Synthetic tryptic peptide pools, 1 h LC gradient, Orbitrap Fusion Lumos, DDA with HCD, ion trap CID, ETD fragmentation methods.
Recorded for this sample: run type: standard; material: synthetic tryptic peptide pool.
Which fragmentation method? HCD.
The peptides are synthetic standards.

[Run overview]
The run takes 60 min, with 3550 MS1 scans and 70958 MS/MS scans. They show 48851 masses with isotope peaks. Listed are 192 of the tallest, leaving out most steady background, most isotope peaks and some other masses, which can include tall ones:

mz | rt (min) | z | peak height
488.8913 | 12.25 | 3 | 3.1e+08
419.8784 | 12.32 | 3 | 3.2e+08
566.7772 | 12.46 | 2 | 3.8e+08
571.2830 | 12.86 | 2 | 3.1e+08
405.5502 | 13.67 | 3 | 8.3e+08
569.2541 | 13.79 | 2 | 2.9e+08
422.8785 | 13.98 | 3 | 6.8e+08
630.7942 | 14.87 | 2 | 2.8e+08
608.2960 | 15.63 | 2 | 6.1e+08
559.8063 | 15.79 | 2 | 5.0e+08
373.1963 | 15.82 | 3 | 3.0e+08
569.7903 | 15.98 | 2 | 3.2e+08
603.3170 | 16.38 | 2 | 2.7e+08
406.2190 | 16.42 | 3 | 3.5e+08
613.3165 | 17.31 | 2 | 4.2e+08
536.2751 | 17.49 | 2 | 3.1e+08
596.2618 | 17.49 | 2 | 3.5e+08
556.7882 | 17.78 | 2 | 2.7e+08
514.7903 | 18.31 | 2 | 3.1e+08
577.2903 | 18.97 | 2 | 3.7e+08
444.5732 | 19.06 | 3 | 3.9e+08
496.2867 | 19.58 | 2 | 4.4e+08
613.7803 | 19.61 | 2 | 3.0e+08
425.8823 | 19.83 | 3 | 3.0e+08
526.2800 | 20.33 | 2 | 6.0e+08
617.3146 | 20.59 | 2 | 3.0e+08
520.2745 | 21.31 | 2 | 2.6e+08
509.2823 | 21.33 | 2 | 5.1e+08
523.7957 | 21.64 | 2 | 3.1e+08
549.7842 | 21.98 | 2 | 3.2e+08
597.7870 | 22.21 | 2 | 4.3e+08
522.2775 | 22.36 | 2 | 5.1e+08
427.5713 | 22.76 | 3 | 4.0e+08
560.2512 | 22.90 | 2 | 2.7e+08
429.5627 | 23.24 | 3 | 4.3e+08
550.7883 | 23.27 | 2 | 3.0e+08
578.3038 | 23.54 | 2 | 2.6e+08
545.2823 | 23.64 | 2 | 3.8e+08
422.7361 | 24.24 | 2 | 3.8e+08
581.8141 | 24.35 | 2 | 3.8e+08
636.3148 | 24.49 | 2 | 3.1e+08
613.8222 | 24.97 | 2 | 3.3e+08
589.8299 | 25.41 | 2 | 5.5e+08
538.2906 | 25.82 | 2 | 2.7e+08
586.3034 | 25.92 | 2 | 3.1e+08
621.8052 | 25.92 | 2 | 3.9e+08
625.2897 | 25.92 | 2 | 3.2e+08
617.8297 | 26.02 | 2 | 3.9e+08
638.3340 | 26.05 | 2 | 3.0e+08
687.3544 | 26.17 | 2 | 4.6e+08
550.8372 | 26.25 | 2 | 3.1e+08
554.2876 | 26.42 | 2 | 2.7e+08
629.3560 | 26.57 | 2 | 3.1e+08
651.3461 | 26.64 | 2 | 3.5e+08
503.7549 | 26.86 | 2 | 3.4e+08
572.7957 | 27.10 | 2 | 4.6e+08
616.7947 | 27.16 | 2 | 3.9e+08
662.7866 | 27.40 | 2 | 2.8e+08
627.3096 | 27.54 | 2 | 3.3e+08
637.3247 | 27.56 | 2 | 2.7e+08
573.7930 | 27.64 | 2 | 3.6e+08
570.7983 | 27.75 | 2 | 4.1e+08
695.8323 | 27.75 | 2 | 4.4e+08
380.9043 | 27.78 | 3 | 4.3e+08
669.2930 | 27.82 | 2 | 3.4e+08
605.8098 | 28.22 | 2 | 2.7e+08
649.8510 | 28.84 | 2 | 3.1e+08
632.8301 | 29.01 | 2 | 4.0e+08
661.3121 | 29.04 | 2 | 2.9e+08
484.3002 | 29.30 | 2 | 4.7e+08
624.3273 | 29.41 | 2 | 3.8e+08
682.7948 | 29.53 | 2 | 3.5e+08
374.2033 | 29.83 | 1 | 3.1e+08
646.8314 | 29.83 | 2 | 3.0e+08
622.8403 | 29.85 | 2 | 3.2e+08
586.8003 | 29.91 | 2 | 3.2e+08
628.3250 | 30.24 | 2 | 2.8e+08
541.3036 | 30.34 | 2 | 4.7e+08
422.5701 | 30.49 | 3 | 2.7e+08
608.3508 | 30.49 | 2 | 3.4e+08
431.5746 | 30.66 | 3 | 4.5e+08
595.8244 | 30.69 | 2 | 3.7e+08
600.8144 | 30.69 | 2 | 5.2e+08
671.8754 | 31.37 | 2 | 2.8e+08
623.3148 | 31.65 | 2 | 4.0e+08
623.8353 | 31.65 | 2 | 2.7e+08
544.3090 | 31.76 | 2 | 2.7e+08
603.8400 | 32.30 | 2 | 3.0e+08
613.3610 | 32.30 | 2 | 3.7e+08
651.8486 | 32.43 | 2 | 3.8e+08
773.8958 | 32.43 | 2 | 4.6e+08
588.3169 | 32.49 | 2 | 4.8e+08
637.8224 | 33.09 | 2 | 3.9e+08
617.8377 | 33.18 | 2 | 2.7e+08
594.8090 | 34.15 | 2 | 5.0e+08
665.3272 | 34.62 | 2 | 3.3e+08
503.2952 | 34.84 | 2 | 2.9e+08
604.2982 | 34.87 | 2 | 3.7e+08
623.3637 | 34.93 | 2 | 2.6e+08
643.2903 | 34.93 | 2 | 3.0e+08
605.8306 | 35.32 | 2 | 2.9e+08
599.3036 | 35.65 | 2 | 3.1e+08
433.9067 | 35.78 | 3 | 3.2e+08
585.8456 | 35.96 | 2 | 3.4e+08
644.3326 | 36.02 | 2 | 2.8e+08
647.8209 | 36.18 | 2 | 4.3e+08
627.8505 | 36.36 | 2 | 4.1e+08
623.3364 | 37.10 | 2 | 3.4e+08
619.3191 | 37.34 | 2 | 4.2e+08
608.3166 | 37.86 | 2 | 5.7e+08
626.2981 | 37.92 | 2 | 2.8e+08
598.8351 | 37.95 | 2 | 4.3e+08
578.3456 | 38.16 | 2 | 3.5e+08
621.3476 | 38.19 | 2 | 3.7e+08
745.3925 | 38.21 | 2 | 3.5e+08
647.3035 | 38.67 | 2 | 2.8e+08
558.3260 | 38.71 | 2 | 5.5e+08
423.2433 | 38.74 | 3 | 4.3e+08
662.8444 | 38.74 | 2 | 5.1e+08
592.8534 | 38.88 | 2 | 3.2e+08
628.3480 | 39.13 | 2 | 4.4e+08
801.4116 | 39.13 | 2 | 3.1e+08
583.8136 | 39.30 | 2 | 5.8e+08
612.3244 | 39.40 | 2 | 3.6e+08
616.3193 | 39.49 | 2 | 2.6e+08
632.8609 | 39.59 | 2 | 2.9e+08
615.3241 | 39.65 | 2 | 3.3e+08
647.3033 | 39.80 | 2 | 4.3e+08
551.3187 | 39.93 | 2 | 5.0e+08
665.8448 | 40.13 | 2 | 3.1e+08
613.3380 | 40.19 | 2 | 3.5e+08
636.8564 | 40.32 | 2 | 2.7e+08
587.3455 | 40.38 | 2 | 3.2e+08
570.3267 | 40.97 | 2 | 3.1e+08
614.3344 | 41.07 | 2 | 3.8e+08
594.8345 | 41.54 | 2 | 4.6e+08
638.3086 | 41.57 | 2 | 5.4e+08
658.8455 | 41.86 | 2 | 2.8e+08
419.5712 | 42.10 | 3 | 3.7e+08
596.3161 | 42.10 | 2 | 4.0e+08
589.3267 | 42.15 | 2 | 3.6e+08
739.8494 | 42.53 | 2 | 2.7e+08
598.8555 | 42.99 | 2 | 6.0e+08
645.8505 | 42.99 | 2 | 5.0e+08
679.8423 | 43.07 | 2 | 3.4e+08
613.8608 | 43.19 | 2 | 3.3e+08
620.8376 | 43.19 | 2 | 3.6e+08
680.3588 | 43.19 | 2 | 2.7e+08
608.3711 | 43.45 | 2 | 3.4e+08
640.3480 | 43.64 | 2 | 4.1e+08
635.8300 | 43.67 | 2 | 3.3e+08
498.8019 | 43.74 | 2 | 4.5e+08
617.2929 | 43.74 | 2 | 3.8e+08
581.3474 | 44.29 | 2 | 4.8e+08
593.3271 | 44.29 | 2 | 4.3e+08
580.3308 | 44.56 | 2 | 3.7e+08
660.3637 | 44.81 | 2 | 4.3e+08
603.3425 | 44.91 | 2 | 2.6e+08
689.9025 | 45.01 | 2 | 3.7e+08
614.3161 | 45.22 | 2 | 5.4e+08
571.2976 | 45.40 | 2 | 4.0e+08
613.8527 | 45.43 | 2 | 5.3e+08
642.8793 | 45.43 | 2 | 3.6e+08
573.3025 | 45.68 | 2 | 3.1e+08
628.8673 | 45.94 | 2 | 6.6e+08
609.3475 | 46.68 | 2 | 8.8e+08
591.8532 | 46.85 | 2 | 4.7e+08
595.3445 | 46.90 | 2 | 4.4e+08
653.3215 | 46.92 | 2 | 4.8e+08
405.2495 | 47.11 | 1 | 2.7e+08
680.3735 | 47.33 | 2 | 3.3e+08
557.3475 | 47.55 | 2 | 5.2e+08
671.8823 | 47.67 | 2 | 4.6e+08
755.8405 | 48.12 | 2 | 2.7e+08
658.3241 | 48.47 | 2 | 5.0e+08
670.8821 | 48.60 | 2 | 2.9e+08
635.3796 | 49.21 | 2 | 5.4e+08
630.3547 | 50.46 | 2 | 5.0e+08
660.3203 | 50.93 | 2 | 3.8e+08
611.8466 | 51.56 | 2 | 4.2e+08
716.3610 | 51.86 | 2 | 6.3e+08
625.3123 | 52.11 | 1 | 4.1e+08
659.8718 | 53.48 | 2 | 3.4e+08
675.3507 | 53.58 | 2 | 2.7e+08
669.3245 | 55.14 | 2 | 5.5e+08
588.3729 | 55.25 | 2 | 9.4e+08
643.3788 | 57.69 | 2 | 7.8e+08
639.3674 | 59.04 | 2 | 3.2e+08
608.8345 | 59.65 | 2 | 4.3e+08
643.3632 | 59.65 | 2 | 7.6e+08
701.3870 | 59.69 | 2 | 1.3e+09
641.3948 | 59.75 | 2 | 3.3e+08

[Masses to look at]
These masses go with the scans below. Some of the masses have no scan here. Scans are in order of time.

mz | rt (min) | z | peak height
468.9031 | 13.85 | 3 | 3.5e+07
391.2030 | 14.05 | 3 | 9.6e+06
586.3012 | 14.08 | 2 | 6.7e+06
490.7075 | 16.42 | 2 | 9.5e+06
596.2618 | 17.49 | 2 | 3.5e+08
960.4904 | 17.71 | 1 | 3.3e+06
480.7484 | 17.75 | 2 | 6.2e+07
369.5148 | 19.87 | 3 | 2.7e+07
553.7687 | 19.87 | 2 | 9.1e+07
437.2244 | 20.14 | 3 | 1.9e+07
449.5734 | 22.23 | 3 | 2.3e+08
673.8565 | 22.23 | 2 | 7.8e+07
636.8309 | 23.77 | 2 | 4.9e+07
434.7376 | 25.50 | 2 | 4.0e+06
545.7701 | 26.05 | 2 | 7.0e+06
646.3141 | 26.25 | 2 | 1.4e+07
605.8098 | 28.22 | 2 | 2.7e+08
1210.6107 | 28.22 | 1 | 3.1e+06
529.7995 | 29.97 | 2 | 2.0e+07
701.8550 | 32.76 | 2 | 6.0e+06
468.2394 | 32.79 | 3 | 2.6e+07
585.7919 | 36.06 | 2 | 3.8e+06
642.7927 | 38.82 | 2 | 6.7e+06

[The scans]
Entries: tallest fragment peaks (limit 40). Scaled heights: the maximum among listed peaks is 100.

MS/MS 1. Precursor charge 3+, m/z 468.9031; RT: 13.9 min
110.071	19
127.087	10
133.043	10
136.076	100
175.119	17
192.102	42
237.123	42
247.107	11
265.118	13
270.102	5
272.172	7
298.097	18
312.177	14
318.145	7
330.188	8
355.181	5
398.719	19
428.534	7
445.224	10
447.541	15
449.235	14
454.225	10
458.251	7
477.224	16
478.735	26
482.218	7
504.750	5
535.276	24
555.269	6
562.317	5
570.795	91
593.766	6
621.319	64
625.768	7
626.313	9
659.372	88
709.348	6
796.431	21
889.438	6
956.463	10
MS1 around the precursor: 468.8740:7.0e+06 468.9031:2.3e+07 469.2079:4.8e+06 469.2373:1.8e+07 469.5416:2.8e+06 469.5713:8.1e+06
Fragment matches: 175.119: y1, 312.177: y2, 562.317: y4, 659.372: y5, 330.188: y5^2, 796.431: y6, 398.719: y6^2, 535.276: y8^2, 570.795: y9^2, 621.319: y10^2, 265.118: b2, 449.235: b4, 956.463: b8, 478.735: b8^2, 247.107: b2-H2O, 318.145: b3-H2O, 237.123: a2, 270.102: internal-C(+57.02)H-CO, 298.097: internal-C(+57.02)H, 482.218: internal-ALC(+57.02)H, 110.071: immonium H, 133.043: immonium C(cam), 136.076: immonium Y
Suggested sequence: YTALC(+57.02)HPLHHR [very high]

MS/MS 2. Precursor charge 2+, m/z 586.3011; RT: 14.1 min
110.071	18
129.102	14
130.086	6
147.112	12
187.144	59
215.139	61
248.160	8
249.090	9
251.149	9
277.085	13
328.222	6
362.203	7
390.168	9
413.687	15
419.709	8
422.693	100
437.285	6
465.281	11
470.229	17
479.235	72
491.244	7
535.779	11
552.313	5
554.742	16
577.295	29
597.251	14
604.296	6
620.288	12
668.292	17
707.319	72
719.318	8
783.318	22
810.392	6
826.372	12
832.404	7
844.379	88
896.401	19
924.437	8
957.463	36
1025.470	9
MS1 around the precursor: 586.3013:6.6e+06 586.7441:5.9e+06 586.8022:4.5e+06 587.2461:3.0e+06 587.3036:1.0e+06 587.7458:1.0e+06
Fragment matches: 147.112: y1, 248.160: y2, 362.203: y3, 491.244: y4, 620.288: y5, 707.319: y6, 844.379: y7, 422.693: y7^2, 957.463: y8, 479.235: y8^2, 535.779: y9^2, 215.139: b2, 328.222: b3, 465.281: b4, 552.313: b5, 810.392: b7, 924.437: b8, 129.102: y1-H2O, 130.086: y1-NH3, 826.372: y7-H2O, 413.687: y7-H2O^2, 470.229: y8-H2O^2, 187.144: a2, 437.285: a4, 577.295: prec-H2O^2, 251.149: internal-IH, 110.071: immonium H
Suggested sequence: TLIHSEENTK [very high]

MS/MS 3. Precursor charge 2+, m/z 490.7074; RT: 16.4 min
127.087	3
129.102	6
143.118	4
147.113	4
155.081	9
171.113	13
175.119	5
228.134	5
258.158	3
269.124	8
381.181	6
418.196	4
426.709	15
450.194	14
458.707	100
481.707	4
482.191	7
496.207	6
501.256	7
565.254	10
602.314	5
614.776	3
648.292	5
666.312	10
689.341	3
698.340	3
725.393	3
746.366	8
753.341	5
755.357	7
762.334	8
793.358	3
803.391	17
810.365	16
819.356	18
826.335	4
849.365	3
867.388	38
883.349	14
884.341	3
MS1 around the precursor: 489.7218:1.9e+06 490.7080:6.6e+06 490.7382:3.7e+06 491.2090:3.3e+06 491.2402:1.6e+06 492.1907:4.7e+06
Fragment matches: no ion series assigned
Suggested sequence: unassigned

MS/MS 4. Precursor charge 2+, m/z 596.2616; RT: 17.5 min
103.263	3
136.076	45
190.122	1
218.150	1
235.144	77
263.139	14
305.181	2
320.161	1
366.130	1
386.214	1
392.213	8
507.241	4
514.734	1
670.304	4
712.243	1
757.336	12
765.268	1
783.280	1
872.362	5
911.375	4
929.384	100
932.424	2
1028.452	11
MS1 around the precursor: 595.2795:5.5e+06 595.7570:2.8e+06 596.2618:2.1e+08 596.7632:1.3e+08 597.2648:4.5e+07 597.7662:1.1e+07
Fragment matches: no ion series assigned
Suggested sequence: unknown

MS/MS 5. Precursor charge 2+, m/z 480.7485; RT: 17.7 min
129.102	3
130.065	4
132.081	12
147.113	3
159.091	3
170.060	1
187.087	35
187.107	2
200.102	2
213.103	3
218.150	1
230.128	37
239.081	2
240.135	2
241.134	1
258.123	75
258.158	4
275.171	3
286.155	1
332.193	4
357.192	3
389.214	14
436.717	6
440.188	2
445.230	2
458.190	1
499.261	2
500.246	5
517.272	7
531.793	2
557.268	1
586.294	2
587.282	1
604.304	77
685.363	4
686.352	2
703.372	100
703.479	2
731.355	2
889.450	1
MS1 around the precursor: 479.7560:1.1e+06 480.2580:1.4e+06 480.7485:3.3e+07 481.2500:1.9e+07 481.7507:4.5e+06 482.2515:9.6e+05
Fragment matches: 147.113: y1, 218.150: y2, 275.171: y3, 332.193: y4, 389.214: y5, 517.272: y6, 604.304: y7, 703.372: y8, 889.450: y9, 445.230: y9^2, 258.123: b2, 357.192: b3, 129.102: y1-H2O, 500.246: y6-NH3, 586.294: y7-H2O, 587.282: y7-NH3, 685.363: y8-H2O, 436.717: y9-NH3^2, 230.128: a2, 187.107: internal-VS, 258.158: internal-WV-CO, 286.155: internal-WV, 159.091: immonium W
Suggested sequence: AWVSQGGGAK [very high]

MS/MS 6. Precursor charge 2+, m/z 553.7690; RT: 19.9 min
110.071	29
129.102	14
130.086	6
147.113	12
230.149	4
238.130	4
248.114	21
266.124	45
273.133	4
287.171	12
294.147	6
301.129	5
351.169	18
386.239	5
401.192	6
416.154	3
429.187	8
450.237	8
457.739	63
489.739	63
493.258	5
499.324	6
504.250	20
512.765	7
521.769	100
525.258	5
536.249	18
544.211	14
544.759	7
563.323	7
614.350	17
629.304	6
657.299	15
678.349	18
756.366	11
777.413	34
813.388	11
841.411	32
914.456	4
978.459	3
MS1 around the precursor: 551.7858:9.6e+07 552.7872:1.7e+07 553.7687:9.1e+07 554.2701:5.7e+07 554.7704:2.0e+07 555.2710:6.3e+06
Fragment matches: 147.113: y1, 294.147: y2, 351.169: y3, 450.237: y4, 563.323: y5, 678.349: y6, 841.411: y7, 489.739: y8^2, 525.258: y9^2, 266.124: b3, 429.187: b4, 544.211: b5, 657.299: b6, 756.366: b7, 813.388: b8, 129.102: y1-H2O, 130.086: y1-NH3, 230.149: y2-CH4SO, 287.171: y3-CH4SO, 386.239: y4-CH4SO, 499.324: y5-CH4SO, 614.350: y6-CH4SO, 777.413: y7-CH4SO, 457.739: y8-CH4SO^2, 493.258: y9-CH4SO^2, 248.114: b3-H2O, 238.130: a3, 401.192: a4, 629.304: a6, 521.769: prec-CH4SO^2, 544.759: prec-H2O^2, 273.133: internal-HY-CO, 301.129: internal-HY, 416.154: internal-HYD, 110.071: immonium H
Suggested sequence: GAHYDIVGM(+15.99)K [very high]

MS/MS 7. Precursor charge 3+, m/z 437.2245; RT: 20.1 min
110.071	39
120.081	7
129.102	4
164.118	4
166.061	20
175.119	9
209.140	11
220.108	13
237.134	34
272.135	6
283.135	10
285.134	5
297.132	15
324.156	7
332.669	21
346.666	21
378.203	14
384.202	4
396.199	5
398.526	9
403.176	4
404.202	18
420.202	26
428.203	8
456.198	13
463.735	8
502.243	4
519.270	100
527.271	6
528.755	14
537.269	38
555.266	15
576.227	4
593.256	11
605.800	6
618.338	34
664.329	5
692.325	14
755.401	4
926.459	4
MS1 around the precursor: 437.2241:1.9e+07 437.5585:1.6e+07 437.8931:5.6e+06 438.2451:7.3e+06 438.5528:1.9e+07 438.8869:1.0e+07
Fragment matches: 175.119: y1, 420.202: y3, 519.270: y4, 618.338: y5, 755.401: y6, 378.203: y6^2, 926.459: y8, 463.735: y8^2, 537.269: y9^2, 605.800: y10^2, 404.202: y10^3, 237.134: b2, 384.202: b3, 555.266: b5, 692.325: b6, 346.666: b6^2, 396.199: b7^2, 272.135: y2-NH3, 403.176: y3-NH3, 502.243: y4-NH3, 528.755: y9-NH3^2, 209.140: a2, 527.271: a5, 664.329: a6, 285.134: internal-HF, 456.198: internal-HFGN, 110.071: immonium H, 120.081: immonium F
Suggested sequence: VHFGNHVVMNR [very high]

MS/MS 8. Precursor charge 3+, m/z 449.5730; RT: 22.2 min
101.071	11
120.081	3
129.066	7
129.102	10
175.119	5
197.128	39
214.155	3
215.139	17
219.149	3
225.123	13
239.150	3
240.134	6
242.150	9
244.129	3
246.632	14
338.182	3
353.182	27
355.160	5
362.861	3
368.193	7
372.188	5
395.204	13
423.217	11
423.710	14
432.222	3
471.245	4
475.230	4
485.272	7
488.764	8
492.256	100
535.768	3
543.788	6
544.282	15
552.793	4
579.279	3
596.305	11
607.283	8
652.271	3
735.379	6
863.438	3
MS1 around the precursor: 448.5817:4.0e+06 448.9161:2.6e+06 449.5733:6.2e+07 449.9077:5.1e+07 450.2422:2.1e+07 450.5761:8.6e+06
Fragment matches: 175.119: y1, 338.182: y2, 395.204: y3, 492.256: y4, 246.632: y4^2, 607.283: y5, 735.379: y6, 368.193: y6^2, 863.438: y7, 432.222: y7^2, 488.764: y8^2, 552.793: y9^2, 475.230: y4-NH3, 423.217: y7-H2O^2, 423.710: y7-NH3^2, 543.788: y9-H2O^2, 544.282: y9-NH3^2, 225.123: b2-H2O, 353.182: b3-H2O, 215.139: a2, 214.155: internal-IQ-CO, 242.150: internal-IQ, 244.129: internal-KD, 372.188: internal-QKD, 485.272: internal-LQKD, 101.071: immonium Q
Suggested sequence: EIQLQKDPGYR [very high]

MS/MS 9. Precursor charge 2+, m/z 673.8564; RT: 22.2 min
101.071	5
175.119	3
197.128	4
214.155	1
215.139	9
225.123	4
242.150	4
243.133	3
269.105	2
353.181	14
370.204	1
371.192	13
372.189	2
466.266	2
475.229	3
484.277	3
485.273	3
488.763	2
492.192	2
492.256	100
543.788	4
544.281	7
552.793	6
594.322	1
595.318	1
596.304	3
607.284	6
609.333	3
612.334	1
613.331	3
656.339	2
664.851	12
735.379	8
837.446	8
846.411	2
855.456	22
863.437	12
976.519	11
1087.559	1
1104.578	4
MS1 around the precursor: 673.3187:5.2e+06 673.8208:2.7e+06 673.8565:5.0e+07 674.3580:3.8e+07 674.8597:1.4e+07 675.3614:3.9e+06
The same neutral mass as scan 8, at another charge and at about the same time. The peaks in common include scan 8's y1, y4, y5, y6, y7, y8^2 and y9^2.
Fragment matches: 175.119: y1, 492.256: y4, 607.284: y5, 735.379: y6, 863.437: y7, 976.519: y8, 488.763: y8^2, 1104.578: y9, 552.793: y9^2, 609.333: y10^2, 243.133: b2, 371.192: b3, 484.277: b4, 612.334: b5, 855.456: b7, 475.229: y4-NH3, 846.411: y7-NH3, 1087.559: y9-NH3, 543.788: y9-H2O^2, 544.281: y9-NH3^2, 225.123: b2-H2O, 353.181: b3-H2O, 466.266: b4-H2O, 594.322: b5-H2O, 837.446: b7-H2O, 215.139: a2, 664.851: prec-H2O^2, 214.155: internal-IQ-CO, 242.150: internal-IQ, 370.204: internal-QLQ, 372.189: internal-QKD, 485.273: internal-LQKD, 101.071: immonium Q
Suggested sequence: EIQLQKDPGYR [very high]

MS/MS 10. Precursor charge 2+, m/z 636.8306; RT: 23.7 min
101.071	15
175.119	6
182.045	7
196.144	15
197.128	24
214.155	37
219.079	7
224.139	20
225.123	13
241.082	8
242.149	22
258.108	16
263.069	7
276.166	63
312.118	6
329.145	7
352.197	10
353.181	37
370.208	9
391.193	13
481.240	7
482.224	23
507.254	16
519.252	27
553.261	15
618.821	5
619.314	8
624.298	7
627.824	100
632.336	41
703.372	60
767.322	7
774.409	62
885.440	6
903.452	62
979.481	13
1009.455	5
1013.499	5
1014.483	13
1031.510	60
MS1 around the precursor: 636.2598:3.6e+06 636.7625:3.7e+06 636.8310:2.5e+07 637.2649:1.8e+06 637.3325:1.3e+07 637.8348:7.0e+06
Fragment matches: 175.119: y1, 276.166: y2, 391.193: y3, 519.252: y4, 632.336: y5, 703.372: y6, 774.409: y7, 903.452: y8, 1031.510: y9, 242.149: b2, 370.208: b3, 885.440: y8-H2O, 1013.499: y9-H2O, 1014.483: y9-NH3, 507.254: y9-H2O^2, 224.139: b2-H2O, 225.123: b2-NH3, 353.181: b3-NH3, 481.240: b4-H2O, 482.224: b4-NH3, 553.261: b5-NH3, 624.298: b6-NH3, 979.481: b9-H2O, 101.071: a1, 214.155: a2, 627.824: prec-H2O^2, 258.108: internal-QE, 329.145: internal-QEA
Suggested sequence: QLQEAALQDTR [very high]

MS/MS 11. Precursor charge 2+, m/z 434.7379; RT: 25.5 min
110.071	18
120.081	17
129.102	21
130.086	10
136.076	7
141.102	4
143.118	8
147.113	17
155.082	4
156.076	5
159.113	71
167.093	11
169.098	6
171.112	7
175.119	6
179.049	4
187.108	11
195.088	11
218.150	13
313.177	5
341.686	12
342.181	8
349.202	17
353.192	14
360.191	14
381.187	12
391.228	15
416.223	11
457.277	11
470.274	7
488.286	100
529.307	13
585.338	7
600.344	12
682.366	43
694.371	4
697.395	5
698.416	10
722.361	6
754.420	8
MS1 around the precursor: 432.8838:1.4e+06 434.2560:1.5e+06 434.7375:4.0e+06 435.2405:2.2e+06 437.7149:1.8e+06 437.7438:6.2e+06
Fragment matches: 147.113: y1, 488.286: y4, 313.177: y5^2, 682.366: y6, 341.686: y6^2, 187.108: b2, 381.187: b4, 722.361: b7, 129.102: y1-H2O, 130.086: y1-NH3, 470.274: y4-H2O, 169.098: b2-H2O, 159.113: a2, 353.192: a4, 694.371: a7, 167.093: internal-GH-CO, 195.088: internal-GH, 342.181: internal-PPF, 110.071: immonium H, 120.081: immonium F
Suggested sequence: SVGHPPFK [very high]

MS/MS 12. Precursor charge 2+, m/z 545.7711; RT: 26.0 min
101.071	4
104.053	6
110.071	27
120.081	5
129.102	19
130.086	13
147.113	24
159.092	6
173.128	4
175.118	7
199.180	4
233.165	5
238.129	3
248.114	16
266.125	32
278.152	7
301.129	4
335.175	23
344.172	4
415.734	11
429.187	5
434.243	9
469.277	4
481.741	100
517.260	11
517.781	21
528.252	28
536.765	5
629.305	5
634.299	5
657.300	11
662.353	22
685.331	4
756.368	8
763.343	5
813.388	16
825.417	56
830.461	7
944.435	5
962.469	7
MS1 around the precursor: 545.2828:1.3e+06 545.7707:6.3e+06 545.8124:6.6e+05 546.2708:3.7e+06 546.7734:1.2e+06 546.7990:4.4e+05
Against scan 6, this peptide measures about 16.00 Da lighter. Shared peaks include that scan's b3, b4, b6, b7, b8 and y1. Shifted by that mass: that scan's y2 to 278.152, y3 to 335.175, y4 to 434.243, y6 to 662.353, y7 to 825.417.
Fragment matches: 147.113: y1, 278.152: y2, 335.175: y3, 434.243: y4, 662.353: y6, 825.417: y7, 962.469: y8, 481.741: y8^2, 517.260: y9^2, 266.125: b3, 429.187: b4, 657.300: b6, 756.368: b7, 813.388: b8, 944.435: b9, 129.102: y1-H2O, 130.086: y1-NH3, 248.114: b3-H2O, 101.071: a2, 238.129: a3, 629.305: a6, 536.765: prec-H2O^2, 301.129: internal-HY, 104.053: immonium M, 110.071: immonium H
Suggested sequence: GAHYDIVGMK [very high]

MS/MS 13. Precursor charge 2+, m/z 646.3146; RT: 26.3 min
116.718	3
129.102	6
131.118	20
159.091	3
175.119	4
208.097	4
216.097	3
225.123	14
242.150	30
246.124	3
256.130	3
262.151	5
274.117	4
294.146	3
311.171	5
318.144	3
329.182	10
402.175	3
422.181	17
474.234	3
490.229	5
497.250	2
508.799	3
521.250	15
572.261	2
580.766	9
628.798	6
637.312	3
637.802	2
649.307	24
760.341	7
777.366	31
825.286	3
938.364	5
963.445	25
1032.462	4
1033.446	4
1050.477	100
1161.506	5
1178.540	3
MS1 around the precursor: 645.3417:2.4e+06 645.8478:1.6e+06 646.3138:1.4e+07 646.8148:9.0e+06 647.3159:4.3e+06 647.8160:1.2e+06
Fragment matches: 175.119: y1, 262.151: y2, 422.181: y3, 521.250: y4, 649.307: y5, 777.366: y6, 963.445: y7, 1050.477: y8, 1178.540: y9, 242.150: b2, 329.182: b3, 760.341: y6-NH3, 1032.462: y8-H2O, 1033.446: y8-NH3, 1161.506: y9-NH3, 580.766: y9-H2O^2, 225.123: b2-NH3, 311.171: b3-H2O, 497.250: b4-H2O, 637.312: prec-H2O^2, 637.802: prec-NH3^2, 216.097: internal-QS, 246.124: internal-SW-CO, 274.117: internal-SW, 402.175: internal-QSW, 159.091: immonium W
Suggested sequence: LQSWQQVC(+57.02)SR [very high]

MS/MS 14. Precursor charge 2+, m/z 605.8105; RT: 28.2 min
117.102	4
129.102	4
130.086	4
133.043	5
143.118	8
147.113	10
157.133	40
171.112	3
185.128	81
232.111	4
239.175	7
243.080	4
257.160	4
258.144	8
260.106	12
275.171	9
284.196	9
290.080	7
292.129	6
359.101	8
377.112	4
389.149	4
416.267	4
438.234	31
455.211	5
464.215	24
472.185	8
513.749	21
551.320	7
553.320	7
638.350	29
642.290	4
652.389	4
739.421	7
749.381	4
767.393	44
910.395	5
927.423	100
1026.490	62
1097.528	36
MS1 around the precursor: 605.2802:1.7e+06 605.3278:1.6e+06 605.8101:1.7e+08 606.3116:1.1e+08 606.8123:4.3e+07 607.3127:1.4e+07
Fragment matches: 147.113: y1, 275.171: y2, 438.234: y3, 551.320: y4, 638.350: y5, 767.393: y6, 927.423: y7, 464.215: y7^2, 1026.490: y8, 513.749: y8^2, 1097.528: y9, 185.128: b2, 284.196: b3, 129.102: y1-H2O, 130.086: y1-NH3, 257.160: y2-H2O, 258.144: y2-NH3, 749.381: y6-H2O, 910.395: y7-NH3, 455.211: y7-H2O^2, 642.290: b6-H2O, 157.133: a2, 143.118: internal-AV-CO, 171.112: internal-AV, 232.111: internal-VC(+57.02)-CO, 260.106: internal-VC(+57.02), 290.080: internal-C(+57.02)E, 292.129: internal-YQ, 359.101: internal-C(+57.02)ES-H2O, 377.112: internal-C(+57.02)ES, 389.149: internal-VC(+57.02)E, 133.043: immonium C(cam)
Suggested sequence: IAVC(+57.02)ESIYQK [very high]

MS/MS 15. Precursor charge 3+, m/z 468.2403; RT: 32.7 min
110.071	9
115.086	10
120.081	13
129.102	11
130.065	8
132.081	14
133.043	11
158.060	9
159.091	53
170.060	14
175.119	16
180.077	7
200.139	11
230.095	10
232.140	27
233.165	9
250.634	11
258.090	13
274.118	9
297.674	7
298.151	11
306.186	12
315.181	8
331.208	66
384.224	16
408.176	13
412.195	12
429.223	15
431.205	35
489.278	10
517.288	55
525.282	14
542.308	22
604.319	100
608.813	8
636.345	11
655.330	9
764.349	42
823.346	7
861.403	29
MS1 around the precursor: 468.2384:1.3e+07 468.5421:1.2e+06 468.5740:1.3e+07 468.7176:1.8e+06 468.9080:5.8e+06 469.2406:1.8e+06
Fragment matches: 175.119: y1, 232.140: y2, 331.208: y3, 517.288: y4, 604.319: y5, 764.349: y6, 861.403: y7, 431.205: y7^2, 608.813: y10^2, 315.181: b2, 429.223: b3, 542.308: b4, 250.634: y4-NH3^2, 298.151: b2-NH3, 412.195: b3-NH3, 525.282: b4-NH3, 230.095: internal-PC(+57.02)-CO, 258.090: internal-PC(+57.02), 274.118: internal-SW, 133.043: immonium C(cam), 159.091: immonium W
Suggested sequence: WKNIPC(+57.02)SWVGR [very high]

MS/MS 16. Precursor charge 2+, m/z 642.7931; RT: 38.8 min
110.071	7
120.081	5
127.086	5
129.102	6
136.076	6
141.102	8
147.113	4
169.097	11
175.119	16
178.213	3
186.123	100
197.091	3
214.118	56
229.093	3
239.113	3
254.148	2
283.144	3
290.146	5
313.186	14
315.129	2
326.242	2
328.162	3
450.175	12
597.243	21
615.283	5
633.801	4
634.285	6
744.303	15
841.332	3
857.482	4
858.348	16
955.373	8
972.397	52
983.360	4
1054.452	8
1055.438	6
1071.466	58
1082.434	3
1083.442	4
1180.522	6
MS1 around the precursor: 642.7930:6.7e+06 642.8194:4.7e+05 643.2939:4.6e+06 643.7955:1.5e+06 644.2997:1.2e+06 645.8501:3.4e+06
Fragment matches: 175.119: y1, 290.146: y2, 450.175: y3, 597.243: y4, 858.348: y6, 972.397: y7, 1071.466: y8, 214.118: b2, 313.186: b3, 841.332: y6-NH3, 955.373: y7-NH3, 197.091: b2-NH3, 186.123: a2, 229.093: internal-NN, 328.162: internal-VNN, 120.081: immonium F
Suggested sequence: NVVNNFFC(+57.02)DR [very high]

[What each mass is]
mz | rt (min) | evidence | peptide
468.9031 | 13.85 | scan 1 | YTALC(+57.02)HPLHHR
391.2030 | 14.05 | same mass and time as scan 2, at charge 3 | TLIHSEENTK
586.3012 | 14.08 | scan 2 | TLIHSEENTK
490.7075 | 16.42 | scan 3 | unlabelled
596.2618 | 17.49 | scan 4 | unlabelled
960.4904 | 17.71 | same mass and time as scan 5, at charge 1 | AWVSQGGGAK
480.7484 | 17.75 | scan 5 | AWVSQGGGAK
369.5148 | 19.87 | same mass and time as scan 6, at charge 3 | GAHYDIVGM(+15.99)K
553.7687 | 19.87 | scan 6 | GAHYDIVGM(+15.99)K
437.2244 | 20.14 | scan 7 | VHFGNHVVMNR
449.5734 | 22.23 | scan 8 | EIQLQKDPGYR
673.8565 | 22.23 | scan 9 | EIQLQKDPGYR
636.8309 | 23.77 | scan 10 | QLQEAALQDTR
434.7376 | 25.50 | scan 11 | SVGHPPFK
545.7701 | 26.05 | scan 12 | GAHYDIVGMK
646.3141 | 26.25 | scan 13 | LQSWQQVC(+57.02)SR
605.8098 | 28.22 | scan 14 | IAVC(+57.02)ESIYQK
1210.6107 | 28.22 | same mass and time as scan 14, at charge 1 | IAVC(+57.02)ESIYQK
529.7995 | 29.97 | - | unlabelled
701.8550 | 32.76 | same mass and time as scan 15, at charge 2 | WKNIPC(+57.02)SWVGR
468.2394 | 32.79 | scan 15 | WKNIPC(+57.02)SWVGR
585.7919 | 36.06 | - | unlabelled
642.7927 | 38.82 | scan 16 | NVVNNFFC(+57.02)DR